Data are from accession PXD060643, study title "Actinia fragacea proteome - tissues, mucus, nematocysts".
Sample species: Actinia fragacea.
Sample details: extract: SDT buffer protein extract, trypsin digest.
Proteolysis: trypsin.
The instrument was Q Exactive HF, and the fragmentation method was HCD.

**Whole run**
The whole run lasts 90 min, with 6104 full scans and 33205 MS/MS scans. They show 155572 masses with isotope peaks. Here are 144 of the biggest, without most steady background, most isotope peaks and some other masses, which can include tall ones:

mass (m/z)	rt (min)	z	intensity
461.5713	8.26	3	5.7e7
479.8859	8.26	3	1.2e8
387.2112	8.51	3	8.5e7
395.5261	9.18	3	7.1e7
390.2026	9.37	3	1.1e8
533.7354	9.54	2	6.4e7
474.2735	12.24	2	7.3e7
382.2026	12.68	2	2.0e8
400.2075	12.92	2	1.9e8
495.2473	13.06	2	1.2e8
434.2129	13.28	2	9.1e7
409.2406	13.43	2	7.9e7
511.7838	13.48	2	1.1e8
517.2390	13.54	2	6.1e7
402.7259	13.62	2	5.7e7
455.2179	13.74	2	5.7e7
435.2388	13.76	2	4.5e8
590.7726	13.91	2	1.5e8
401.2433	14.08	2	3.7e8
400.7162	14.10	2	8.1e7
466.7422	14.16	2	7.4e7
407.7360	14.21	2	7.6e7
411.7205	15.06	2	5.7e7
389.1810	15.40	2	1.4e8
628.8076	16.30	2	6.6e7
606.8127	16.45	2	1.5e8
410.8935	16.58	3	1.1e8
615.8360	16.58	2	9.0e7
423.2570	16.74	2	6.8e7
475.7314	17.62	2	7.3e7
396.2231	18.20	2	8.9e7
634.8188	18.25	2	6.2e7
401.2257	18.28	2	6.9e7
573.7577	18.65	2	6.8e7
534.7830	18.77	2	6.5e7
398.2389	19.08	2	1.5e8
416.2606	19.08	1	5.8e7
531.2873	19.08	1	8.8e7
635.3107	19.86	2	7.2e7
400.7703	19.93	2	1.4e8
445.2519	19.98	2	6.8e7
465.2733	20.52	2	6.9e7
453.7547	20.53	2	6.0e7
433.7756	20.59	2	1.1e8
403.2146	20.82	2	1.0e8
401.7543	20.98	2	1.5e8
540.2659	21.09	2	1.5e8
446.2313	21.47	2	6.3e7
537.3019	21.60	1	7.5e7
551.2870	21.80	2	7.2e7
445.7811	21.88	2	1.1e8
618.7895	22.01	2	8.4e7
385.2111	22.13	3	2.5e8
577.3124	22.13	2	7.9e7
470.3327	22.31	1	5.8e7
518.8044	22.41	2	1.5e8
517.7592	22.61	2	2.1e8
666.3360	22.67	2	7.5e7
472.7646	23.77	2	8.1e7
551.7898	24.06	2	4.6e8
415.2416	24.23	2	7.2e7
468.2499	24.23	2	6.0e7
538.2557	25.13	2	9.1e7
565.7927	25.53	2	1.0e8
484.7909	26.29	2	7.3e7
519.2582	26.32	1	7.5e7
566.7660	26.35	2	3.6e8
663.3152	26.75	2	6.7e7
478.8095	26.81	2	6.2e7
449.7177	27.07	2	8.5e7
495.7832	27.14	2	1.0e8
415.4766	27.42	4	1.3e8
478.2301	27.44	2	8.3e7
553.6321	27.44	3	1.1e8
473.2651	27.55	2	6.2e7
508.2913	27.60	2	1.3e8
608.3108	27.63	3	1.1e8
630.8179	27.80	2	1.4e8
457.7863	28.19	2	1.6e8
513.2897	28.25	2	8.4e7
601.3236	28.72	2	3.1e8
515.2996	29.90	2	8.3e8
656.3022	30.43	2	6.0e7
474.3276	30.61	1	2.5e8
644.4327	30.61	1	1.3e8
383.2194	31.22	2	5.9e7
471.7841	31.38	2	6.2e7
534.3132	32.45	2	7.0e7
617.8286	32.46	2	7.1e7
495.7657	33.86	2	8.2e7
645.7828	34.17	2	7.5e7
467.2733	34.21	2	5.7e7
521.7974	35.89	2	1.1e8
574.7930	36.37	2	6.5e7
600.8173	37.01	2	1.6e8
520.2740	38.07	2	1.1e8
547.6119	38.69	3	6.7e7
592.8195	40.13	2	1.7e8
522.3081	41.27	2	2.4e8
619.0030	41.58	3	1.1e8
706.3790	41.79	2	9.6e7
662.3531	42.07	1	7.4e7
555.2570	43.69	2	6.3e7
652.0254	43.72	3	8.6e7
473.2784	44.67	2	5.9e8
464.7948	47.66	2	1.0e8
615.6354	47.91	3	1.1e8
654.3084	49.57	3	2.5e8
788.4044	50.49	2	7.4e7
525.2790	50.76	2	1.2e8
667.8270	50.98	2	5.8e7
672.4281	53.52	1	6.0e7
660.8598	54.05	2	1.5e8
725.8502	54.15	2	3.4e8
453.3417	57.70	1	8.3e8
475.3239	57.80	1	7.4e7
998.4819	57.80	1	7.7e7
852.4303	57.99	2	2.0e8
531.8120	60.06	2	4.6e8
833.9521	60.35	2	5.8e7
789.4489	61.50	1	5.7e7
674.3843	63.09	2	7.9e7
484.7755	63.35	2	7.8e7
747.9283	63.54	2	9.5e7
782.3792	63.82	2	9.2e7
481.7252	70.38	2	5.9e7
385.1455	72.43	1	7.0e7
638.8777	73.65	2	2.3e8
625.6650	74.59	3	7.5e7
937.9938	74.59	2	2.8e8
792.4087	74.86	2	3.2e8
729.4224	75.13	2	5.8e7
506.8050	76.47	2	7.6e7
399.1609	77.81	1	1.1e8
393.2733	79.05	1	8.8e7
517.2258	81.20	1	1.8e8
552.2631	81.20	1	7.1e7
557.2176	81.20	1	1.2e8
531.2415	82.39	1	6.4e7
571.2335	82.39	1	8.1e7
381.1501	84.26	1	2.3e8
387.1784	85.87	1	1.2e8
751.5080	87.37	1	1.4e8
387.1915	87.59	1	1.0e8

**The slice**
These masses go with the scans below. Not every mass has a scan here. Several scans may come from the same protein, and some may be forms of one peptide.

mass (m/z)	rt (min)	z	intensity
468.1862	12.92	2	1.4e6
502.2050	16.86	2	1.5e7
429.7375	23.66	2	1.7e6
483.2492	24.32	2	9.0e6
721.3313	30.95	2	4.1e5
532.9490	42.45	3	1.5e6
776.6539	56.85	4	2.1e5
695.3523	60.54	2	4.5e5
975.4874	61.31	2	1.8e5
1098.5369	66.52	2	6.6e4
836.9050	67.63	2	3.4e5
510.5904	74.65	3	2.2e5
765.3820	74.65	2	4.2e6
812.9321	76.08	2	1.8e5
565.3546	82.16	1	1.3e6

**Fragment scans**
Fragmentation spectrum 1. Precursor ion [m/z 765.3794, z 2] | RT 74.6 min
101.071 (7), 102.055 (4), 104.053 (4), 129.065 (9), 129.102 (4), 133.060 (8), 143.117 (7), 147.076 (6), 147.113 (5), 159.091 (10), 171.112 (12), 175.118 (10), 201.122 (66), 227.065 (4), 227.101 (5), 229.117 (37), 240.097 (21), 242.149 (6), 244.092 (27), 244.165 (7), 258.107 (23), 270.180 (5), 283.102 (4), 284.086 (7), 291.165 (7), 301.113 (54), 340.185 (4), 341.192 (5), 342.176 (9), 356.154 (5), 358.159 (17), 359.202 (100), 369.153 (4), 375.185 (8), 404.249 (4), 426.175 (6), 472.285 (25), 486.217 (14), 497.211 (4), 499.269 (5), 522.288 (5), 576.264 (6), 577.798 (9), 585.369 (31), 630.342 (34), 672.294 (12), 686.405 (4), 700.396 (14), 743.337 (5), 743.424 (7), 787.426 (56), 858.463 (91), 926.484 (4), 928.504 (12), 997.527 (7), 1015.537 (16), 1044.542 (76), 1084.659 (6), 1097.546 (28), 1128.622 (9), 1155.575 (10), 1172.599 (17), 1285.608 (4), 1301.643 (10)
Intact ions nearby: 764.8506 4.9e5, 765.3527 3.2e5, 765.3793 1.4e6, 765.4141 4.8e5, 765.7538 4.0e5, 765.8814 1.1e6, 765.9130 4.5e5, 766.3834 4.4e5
ID: DIEQWASDLLPSR 99%
From: 40S ribosomal protein S15a-like (LOC116303416, A0A6P8IRB2, Actinia tenebrosa)
Peak annotations: 101.071 [imm. Q], 102.055 [imm. E], 159.091 [imm. W], 175.118 [y1], 201.122 [a2], 229.117 [b2], 240.097 [int EQ-H2O], 258.107 [int EQ], 341.192 [y3-H2O], 342.176 [y3-NH3], 358.159 [b3], 359.202 [y3], 472.285 [y4], 486.217 [b4], 577.798 [y10-H2O++], 585.369 [y5], 672.294 [b5], 700.396 [y6], 743.337 [b6], 787.426 [y7], 858.463 [y8], 1044.542 [y9], 1155.575 [y10-NH3], 1172.599 [y10], 1301.643 [y11]

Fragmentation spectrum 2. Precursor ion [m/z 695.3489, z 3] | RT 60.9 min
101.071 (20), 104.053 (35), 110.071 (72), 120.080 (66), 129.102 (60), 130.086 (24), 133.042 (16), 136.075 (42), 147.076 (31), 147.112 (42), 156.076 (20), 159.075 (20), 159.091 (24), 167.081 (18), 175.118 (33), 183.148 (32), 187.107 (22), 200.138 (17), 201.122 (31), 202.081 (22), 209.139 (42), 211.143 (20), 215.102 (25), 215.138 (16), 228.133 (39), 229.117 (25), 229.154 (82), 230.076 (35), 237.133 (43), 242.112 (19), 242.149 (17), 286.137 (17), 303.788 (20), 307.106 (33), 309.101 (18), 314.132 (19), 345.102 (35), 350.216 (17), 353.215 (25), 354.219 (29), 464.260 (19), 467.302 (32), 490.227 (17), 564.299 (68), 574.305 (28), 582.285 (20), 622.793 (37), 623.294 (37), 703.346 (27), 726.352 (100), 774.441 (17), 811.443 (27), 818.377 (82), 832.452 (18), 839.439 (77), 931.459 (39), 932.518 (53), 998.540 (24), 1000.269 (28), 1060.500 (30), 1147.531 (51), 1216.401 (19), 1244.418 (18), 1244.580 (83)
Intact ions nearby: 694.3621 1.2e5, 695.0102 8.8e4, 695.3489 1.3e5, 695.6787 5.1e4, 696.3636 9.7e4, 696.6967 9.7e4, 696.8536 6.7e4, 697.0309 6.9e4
ID: HVINFDLPSEIDEYVHR as its M+1 isotope 99%
From: RNA helicase (LOC116298175, A0A6P8I1J2, Actinia tenebrosa)
Peak annotations: 110.071 [imm. H], 120.080 [imm. F], 136.075 [imm. Y], 175.118 [y1], 183.148 [int LP-CO], 200.138 [int IN-CO], 201.122 [int DL-CO], 209.139 [a2], 211.143 [int LP], 228.133 [int IN], 229.117 [int DL], 237.133 [b2], 314.132 [int PSE], 350.216 [b3], 464.260 [b4], 490.227 [int INFD], 574.305 [y4], 622.793 [y10++], 623.294 [y10++ 13C], 703.346 [y5], 726.352 [b6], 811.443 [a7], 818.377 [y6], 839.439 [b7], 931.459 [y7], 1060.500 [y8], 1147.531 [y9], 1244.580 [y10]

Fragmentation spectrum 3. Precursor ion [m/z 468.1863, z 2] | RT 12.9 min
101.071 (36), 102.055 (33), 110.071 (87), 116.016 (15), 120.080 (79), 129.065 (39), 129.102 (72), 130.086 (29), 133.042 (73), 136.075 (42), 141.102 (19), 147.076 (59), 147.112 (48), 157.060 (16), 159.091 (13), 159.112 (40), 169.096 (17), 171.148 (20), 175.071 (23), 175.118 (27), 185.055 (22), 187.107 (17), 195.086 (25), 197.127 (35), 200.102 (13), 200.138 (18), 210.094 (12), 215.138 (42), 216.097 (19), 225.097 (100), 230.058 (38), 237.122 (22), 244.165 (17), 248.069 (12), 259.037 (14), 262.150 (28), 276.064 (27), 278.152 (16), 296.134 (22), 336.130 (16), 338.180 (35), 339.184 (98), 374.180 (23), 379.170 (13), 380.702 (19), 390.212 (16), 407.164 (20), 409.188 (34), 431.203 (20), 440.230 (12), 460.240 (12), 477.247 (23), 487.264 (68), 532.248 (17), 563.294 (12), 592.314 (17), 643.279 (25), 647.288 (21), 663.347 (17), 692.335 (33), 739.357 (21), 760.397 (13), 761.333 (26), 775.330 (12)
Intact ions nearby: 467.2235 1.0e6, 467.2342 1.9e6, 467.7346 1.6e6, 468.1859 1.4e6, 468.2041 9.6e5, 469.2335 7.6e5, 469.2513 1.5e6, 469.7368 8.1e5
ID: C[Carbamidomethyl]NETGHFA 80%
From: RNA helicase (LOC116298175, A0A6P8I1J2, Actinia tenebrosa), if the peptide is right
Peak annotations: 102.055 [imm. E], 110.071 [imm. H], 120.080 [imm. F], 133.042 [a1], 237.122 [y2], 374.180 [y3], 431.203 [y4], 532.248 [y5], 643.279 [y6-H2O], 775.330 [y7]

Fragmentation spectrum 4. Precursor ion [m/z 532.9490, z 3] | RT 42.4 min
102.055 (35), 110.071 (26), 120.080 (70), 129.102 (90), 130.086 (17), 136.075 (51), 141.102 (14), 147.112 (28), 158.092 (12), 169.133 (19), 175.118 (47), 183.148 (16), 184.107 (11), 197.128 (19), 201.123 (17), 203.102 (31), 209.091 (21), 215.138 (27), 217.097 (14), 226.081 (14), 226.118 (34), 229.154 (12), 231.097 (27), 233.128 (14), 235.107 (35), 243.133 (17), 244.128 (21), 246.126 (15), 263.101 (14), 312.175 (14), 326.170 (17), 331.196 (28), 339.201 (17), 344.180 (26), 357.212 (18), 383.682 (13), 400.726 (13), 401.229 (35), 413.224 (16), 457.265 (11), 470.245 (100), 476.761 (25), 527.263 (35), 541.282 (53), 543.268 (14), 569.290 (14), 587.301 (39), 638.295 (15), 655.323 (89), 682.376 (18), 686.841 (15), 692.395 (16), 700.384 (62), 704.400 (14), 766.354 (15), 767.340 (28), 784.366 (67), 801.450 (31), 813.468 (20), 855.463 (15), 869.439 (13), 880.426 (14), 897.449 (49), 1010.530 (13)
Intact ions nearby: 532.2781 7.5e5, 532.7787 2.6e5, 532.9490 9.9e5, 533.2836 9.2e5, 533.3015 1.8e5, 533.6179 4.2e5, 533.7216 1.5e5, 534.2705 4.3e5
ID: DKLTEILENAGTHR 99%
From: RNA helicase (LOC116298175, A0A6P8I1J2, Actinia tenebrosa)
Peak annotations: 102.055 [imm. E], 110.071 [imm. H], 158.092 [y1-NH3], 175.118 [y1], 197.128 [int LT-H2O], 203.102 [int TE-CO], 215.138 [int LT], 226.118 [b2-H2O], 231.097 [int TE], 243.133 [int EI], 244.128 [b2], 312.175 [y2], 326.170 [int LTE-H2O], 339.201 [b3-H2O], 344.180 [int LTE], 357.212 [b3], 383.682 [y7-H2O++], 413.224 [y3], 457.265 [int LTEI], 470.245 [y4], 541.282 [y5], 569.290 [b5-H2O], 587.301 [b5], 638.295 [y6-NH3], 655.323 [y6], 682.376 [b6-H2O], 700.384 [b6], 766.354 [y7-H2O], 767.340 [y7-NH3], 784.366 [y7], 813.468 [b7], 880.426 [y8-NH3], 897.449 [y8], 1010.530 [y9]

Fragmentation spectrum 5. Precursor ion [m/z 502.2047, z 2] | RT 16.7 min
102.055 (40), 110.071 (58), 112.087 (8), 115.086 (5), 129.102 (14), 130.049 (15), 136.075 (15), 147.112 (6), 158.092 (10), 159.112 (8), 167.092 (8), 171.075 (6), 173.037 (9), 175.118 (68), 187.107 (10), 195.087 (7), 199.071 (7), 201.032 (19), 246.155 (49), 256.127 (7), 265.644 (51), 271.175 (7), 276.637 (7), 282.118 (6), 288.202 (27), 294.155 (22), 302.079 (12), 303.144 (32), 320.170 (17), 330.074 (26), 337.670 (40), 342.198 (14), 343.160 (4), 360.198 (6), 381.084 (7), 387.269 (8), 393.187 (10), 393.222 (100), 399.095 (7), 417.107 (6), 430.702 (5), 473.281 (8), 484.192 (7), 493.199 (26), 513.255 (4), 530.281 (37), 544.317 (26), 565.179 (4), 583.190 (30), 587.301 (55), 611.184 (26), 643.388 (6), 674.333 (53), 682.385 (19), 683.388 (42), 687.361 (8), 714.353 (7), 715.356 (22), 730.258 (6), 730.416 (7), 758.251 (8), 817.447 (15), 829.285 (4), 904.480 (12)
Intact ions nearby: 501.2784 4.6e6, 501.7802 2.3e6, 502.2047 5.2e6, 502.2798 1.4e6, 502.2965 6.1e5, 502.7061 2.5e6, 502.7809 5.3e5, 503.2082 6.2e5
ID: C[Pyro-carbamidomethyl]GESGHFAR 90%
From: RNA helicase (LOC116298175, A0A6P8I1J2, Actinia tenebrosa)
Peak annotations: 102.055 [imm. E], 110.071 [imm. H], 112.087 [imm. R-NH3], 158.092 [y1-NH3], 167.092 [int GH-CO], 173.037 [a2], 175.118 [y1], 195.087 [int GH], 201.032 [b2], 246.155 [y2], 265.644 [y4++], 282.118 [int SGH], 294.155 [y5++], 302.079 [a3], 330.074 [b3], 337.670 [y6++], 393.187 [y7-H2O++], 393.222 [y3], 399.095 [b4-H2O], 417.107 [b4], 430.702 [y8++], 493.199 [p-H2O++], 513.255 [y4-NH3], 530.281 [y4], 583.190 [a6], 587.301 [y5], 611.184 [b6], 674.333 [y6], 730.258 [a7], 758.251 [b7], 829.285 [b8]

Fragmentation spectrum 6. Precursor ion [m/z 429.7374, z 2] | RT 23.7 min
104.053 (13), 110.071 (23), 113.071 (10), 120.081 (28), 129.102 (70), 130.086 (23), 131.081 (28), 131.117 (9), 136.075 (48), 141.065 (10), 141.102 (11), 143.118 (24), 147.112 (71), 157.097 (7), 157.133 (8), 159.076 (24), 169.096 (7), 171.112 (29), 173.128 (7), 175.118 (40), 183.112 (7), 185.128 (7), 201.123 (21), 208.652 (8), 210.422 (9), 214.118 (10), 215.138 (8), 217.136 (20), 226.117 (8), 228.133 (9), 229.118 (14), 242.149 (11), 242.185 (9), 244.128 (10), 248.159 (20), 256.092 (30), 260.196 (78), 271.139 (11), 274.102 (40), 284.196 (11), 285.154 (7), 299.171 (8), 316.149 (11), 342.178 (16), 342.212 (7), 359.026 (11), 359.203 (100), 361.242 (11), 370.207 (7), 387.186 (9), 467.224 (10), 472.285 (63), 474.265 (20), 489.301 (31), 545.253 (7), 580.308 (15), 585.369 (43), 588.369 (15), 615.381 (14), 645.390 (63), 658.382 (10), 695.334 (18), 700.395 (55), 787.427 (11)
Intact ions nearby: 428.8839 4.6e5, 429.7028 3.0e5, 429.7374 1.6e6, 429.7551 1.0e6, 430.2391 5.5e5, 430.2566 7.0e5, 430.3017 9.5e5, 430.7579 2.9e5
Against scan 1, this peptide measures about 671.28 Da lighter. The peaks in common include that scan's y1, y3, y4, y5, y6 and y7.
ID: ASDLLPSR 99%
From: 40S ribosomal protein S15a-like (LOC116303416, A0A6P8IRB2, Actinia tenebrosa)
Peak annotations: 131.081 [a2], 141.065 [b2-H2O], 159.076 [b2], 175.118 [y1], 228.133 [y4-NH3++], 256.092 [b3-H2O], 274.102 [b3], 316.149 [int SDL], 342.178 [y3-NH3], 359.203 [y3], 387.186 [b4], 472.285 [y4], 585.369 [y5], 700.395 [y6], 787.427 [y7]

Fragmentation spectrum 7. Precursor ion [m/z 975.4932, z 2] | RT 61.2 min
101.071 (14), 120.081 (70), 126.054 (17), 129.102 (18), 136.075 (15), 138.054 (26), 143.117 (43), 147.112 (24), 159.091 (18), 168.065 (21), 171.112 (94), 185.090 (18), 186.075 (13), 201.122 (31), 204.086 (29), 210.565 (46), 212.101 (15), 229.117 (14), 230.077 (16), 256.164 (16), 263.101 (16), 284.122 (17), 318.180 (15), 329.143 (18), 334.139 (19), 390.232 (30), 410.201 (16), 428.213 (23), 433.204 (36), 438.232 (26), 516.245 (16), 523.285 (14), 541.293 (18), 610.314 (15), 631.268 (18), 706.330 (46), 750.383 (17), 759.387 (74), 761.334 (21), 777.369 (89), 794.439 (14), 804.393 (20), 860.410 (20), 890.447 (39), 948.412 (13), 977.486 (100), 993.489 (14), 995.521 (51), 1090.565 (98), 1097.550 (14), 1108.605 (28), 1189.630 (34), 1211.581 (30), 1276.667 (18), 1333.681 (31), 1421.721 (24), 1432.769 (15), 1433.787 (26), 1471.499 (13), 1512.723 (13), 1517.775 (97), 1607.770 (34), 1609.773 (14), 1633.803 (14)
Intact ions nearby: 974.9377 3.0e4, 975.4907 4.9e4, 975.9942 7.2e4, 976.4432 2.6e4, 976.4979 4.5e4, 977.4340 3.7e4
ID: VAFDPSGSVLSIASNDGSVK 99%
From: Sperm-associated antigen 16 protein-like (LOC116298335, A0A6P8I403, Actinia tenebrosa)
Peak annotations: 120.081 [imm. F], 129.102 [y1-H2O], 143.117 [a2], 147.112 [y1], 171.112 [b2], 185.090 [int PS], 201.122 [int LS], 230.077 [int ND], 263.101 [int FD], 318.180 [b3], 329.143 [int PSGS], 334.139 [int AFD], 390.232 [y4], 428.213 [int PSGSV], 433.204 [b4], 541.293 [int PSGSVL], 706.330 [y7], 750.383 [y16-H2O++], 759.387 [y16++], 761.334 [b8], 777.369 [y8], 860.410 [b9], 890.447 [y9], 977.486 [y10], 1090.565 [y11], 1189.630 [y12], 1276.667 [y13], 1333.681 [y14], 1517.775 [y16]

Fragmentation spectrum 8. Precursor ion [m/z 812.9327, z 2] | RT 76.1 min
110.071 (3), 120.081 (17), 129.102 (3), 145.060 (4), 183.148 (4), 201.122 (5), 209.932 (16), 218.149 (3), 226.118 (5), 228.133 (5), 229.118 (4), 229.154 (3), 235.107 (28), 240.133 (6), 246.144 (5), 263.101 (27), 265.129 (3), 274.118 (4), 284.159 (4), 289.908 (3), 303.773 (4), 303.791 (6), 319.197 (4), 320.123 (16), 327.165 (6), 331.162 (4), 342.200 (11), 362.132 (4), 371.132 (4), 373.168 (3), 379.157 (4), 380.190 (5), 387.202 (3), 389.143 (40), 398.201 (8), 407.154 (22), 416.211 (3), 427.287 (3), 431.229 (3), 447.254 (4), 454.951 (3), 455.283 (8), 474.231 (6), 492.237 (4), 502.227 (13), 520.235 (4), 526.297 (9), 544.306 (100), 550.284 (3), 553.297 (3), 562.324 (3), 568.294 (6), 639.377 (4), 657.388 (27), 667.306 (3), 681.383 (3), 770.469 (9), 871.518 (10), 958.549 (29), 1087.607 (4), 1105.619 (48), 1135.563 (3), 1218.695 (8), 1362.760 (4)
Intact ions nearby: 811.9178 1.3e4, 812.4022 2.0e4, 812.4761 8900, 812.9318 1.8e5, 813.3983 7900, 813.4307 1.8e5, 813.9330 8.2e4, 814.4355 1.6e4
ID: DFGSIFSTLLPGATAK 99%
From: Structural maintenance of chromosomes protein (LOC116298171, A0A6P8I1I7, Actinia tenebrosa)
Peak annotations: 120.081 [imm. F], 129.102 [y1-H2O], 145.060 [int GS], 201.122 [y2-NH3], 218.149 [y2], 226.118 [int PGA], 235.107 [a2], 263.101 [b2], 319.197 [y3], 320.123 [b3], 327.165 [int PGAT], 379.157 [a4], 389.143 [b4-H2O], 398.201 [int PGATA], 407.154 [b4], 447.254 [y5], 502.227 [b5-H2O], 520.235 [b5], 526.297 [y6-H2O], 544.306 [y6], 639.377 [y7-H2O], 657.388 [y7], 667.306 [b6], 770.469 [y8], 871.518 [y9], 958.549 [y10], 1087.607 [y11-H2O], 1105.619 [y11], 1218.695 [y12], 1362.760 [y14]

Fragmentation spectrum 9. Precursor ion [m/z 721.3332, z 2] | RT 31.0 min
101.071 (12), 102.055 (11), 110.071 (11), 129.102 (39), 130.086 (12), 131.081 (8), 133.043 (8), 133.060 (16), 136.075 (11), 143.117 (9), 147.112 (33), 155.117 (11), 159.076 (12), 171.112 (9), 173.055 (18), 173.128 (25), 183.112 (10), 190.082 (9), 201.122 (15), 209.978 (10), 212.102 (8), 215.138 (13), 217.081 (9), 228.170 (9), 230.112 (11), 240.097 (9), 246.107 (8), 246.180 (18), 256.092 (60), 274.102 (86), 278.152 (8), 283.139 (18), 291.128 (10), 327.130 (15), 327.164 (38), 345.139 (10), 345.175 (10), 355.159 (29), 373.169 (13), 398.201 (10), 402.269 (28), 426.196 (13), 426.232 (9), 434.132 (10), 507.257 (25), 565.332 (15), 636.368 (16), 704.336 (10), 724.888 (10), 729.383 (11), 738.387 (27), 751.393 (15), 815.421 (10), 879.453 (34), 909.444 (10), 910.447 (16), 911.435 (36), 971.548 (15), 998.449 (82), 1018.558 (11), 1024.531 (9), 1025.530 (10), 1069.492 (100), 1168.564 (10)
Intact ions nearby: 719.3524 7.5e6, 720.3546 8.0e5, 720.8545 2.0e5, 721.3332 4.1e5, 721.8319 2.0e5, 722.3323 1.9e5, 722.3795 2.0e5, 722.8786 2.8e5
ID: GDTVASC[Carbamidomethyl]DAYGVVK 99%
From: Sperm-associated antigen 16 protein-like (LOC116298335, A0A6P8I403, Actinia tenebrosa)
Peak annotations: 129.102 [y1-H2O], 130.086 [y1-NH3], 131.081 [int AS-CO], 133.043 [imm. C(cam)], 136.075 [imm. Y], 143.117 [int VA-CO], 147.112 [y1], 159.076 [int AS], 171.112 [int VA], 173.055 [b2], 173.128 [int TV-CO], 183.112 [int TV-H2O], 201.122 [int TV], 217.081 [int DT], 228.170 [y2-H2O], 246.107 [a3], 246.180 [y2], 256.092 [b3-H2O], 274.102 [b3], 345.175 [a4], 355.159 [b4-H2O], 373.169 [b4], 402.269 [y4], 426.196 [b5-H2O], 434.132 [int ASC[Carbamidomethyl]D], 565.332 [y5], 636.368 [y6], 751.393 [y7], 998.449 [y9], 1069.492 [y10], 1168.564 [y11]

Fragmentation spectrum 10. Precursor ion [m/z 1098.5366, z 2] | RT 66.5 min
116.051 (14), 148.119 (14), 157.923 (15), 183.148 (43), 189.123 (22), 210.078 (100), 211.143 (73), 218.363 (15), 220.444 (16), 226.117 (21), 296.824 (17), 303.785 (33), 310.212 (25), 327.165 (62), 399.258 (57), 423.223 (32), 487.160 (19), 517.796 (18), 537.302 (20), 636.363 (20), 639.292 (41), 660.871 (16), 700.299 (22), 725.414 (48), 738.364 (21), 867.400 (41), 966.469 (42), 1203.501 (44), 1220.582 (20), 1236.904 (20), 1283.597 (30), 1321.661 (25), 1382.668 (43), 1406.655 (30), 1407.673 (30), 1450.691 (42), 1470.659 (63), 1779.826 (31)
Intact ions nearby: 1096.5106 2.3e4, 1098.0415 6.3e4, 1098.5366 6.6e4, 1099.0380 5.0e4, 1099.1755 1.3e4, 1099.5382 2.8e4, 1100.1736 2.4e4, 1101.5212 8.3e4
ID: VGSATTDIEQNIVEVSEFEK as its M+1 isotope 90%
From: RNA helicase (LOC116298175, A0A6P8I1J2, Actinia tenebrosa)
Peak annotations: 226.117 [b3-H2O], 423.223 [y3], 639.292 [y5], 738.364 [y6], 867.400 [y7], 966.469 [y8], 1321.661 [y11], 1450.691 [y12]

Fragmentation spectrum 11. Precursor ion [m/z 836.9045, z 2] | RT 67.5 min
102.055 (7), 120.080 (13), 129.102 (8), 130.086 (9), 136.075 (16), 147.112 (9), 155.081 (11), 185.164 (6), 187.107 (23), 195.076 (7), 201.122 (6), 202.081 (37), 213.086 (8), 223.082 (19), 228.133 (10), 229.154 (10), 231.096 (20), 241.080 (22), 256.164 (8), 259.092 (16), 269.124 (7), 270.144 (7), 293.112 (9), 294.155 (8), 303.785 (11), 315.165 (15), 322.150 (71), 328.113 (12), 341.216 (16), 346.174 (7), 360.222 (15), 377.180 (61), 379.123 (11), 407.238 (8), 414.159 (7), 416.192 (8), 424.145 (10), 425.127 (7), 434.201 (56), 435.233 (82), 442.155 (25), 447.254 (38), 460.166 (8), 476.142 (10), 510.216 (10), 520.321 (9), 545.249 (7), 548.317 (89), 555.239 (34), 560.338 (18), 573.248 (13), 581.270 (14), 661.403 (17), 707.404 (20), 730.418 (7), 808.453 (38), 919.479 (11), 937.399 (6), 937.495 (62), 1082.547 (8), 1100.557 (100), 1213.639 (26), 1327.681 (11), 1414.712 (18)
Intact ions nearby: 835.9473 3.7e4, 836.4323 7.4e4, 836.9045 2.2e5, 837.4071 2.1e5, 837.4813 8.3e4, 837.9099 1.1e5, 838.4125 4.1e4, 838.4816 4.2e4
ID: EESNLYETFLSNVK 99%
From: RNA helicase (LOC116298175, A0A6P8I1J2, Actinia tenebrosa)
Peak annotations: 102.055 [a1], 120.080 [imm. F], 129.102 [y1-H2O], 130.086 [y1-NH3], 136.075 [imm. Y], 147.112 [y1], 201.122 [int LS], 202.081 [int SN], 228.133 [int NL], 229.154 [y2-NH3], 231.096 [a2], 241.080 [b2-H2O], 259.092 [b2], 293.112 [int YE], 315.165 [int SNL], 328.113 [b3-H2O], 360.222 [y3], 442.155 [b4-H2O], 447.254 [y4], 460.166 [b4], 555.239 [b5-H2O], 560.338 [y5], 573.248 [b5], 707.404 [y6], 808.453 [y7], 919.479 [y8-H2O], 937.495 [y8], 1082.547 [y9-H2O], 1100.557 [y9], 1213.639 [y10], 1327.681 [y11], 1414.712 [y12]

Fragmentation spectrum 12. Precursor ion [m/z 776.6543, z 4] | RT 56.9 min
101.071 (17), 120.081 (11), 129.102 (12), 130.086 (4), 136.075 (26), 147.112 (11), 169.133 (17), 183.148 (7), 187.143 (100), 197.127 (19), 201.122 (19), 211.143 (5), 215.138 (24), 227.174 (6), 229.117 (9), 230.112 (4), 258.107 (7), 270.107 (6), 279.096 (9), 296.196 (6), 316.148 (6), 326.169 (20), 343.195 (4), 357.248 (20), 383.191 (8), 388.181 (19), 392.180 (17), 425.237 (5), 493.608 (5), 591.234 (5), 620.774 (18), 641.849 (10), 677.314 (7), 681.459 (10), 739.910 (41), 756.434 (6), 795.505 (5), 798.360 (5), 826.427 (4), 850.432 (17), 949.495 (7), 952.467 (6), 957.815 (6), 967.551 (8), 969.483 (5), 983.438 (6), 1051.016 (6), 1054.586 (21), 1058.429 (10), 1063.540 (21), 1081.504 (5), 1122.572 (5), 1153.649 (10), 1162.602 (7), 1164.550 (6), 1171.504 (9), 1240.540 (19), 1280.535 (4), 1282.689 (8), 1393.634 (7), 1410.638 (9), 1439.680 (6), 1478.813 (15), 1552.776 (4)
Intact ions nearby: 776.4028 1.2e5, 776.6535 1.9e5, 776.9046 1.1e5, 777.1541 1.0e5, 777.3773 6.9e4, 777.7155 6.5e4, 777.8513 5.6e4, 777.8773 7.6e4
ID: TIQEGINFDKYDSIPVEVSGDNPVKPIK as its M+1 isotope 85%
From: RNA helicase (LOC116298175, A0A6P8I1J2, Actinia tenebrosa)
Peak annotations: 101.071 [imm. Q], 120.081 [imm. F], 129.102 [y1-H2O], 130.086 [y1-NH3], 136.075 [imm. Y], 147.112 [y1], 183.148 [int IP-CO], 187.143 [a2], 197.127 [b2-H2O], 201.122 [int SI], 211.143 [int IP], 215.138 [b2], 229.117 [int VE], 230.112 [int QE-CO], 258.107 [int QE], 279.096 [int YD], 316.148 [int DSI], 326.169 [b3-NH3], 343.195 [b3], 357.248 [y3], 425.237 [int PVEV], 493.608 [y14+++], 641.849 [y12++], 681.459 [y6], 739.910 [y14++], 795.505 [y7], 967.551 [y9], 1054.586 [y10], 1153.649 [y11], 1282.689 [y12], 1478.813 [y14]

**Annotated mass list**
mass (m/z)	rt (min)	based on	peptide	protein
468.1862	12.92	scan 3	C[Carbamidomethyl]NETGHFA (uncertain)	RNA helicase (A0A6P8I1J2), if the peptide is right
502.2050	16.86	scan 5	C[Pyro-carbamidomethyl]GESGHFAR	RNA helicase (A0A6P8I1J2)
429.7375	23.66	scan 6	ASDLLPSR	40S ribosomal protein S15a-like (A0A6P8IRB2)
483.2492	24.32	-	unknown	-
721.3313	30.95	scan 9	GDTVASC[Carbamidomethyl]DAYGVVK	Sperm-associated antigen 16 protein-like (A0A6P8I403)
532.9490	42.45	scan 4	DKLTEILENAGTHR	RNA helicase (A0A6P8I1J2)
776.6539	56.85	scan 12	TIQEGINFDKYDSIPVEVSGDNPVKPIK as its M+1 isotope	RNA helicase (A0A6P8I1J2)
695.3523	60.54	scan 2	HVINFDLPSEIDEYVHR as its M+1 isotope	RNA helicase (A0A6P8I1J2)
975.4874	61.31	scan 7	VAFDPSGSVLSIASNDGSVK	Sperm-associated antigen 16 protein-like (A0A6P8I403)
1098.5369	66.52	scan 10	VGSATTDIEQNIVEVSEFEK as its M+1 isotope	RNA helicase (A0A6P8I1J2)
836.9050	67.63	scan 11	EESNLYETFLSNVK	RNA helicase (A0A6P8I1J2)
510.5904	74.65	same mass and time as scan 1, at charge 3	DIEQWASDLLPSR	40S ribosomal protein S15a-like (A0A6P8IRB2)
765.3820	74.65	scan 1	DIEQWASDLLPSR	40S ribosomal protein S15a-like (A0A6P8IRB2)
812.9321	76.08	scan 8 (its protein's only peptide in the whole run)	DFGSIFSTLLPGATAK	Structural maintenance of chromosomes protein (A0A6P8I1I7) (rests on one peptide)
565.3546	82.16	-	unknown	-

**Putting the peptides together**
- Scans 1 and 6: 2 peptides of 40S ribosomal protein S15a-like (LOC116303416, A0A6P8IRB2, Actinia tenebrosa). These scans cover residues 85-97 of its 130 residues.
- Scans 2, 4, 5, 10, 11 and 12: 6 peptides of RNA helicase (LOC116298175, A0A6P8I1J2, Actinia tenebrosa). These scans cover residues 136-144, 286-313, 316-329, 532-551, 553-566 and 635-651 of its 754 residues. Scan 3 may belong here too.
- Scans 7 and 9: 2 peptides of Sperm-associated antigen 16 protein-like (LOC116298335, A0A6P8I403, Actinia tenebrosa). These scans cover residues 498-511 and 534-553 of its 597 residues.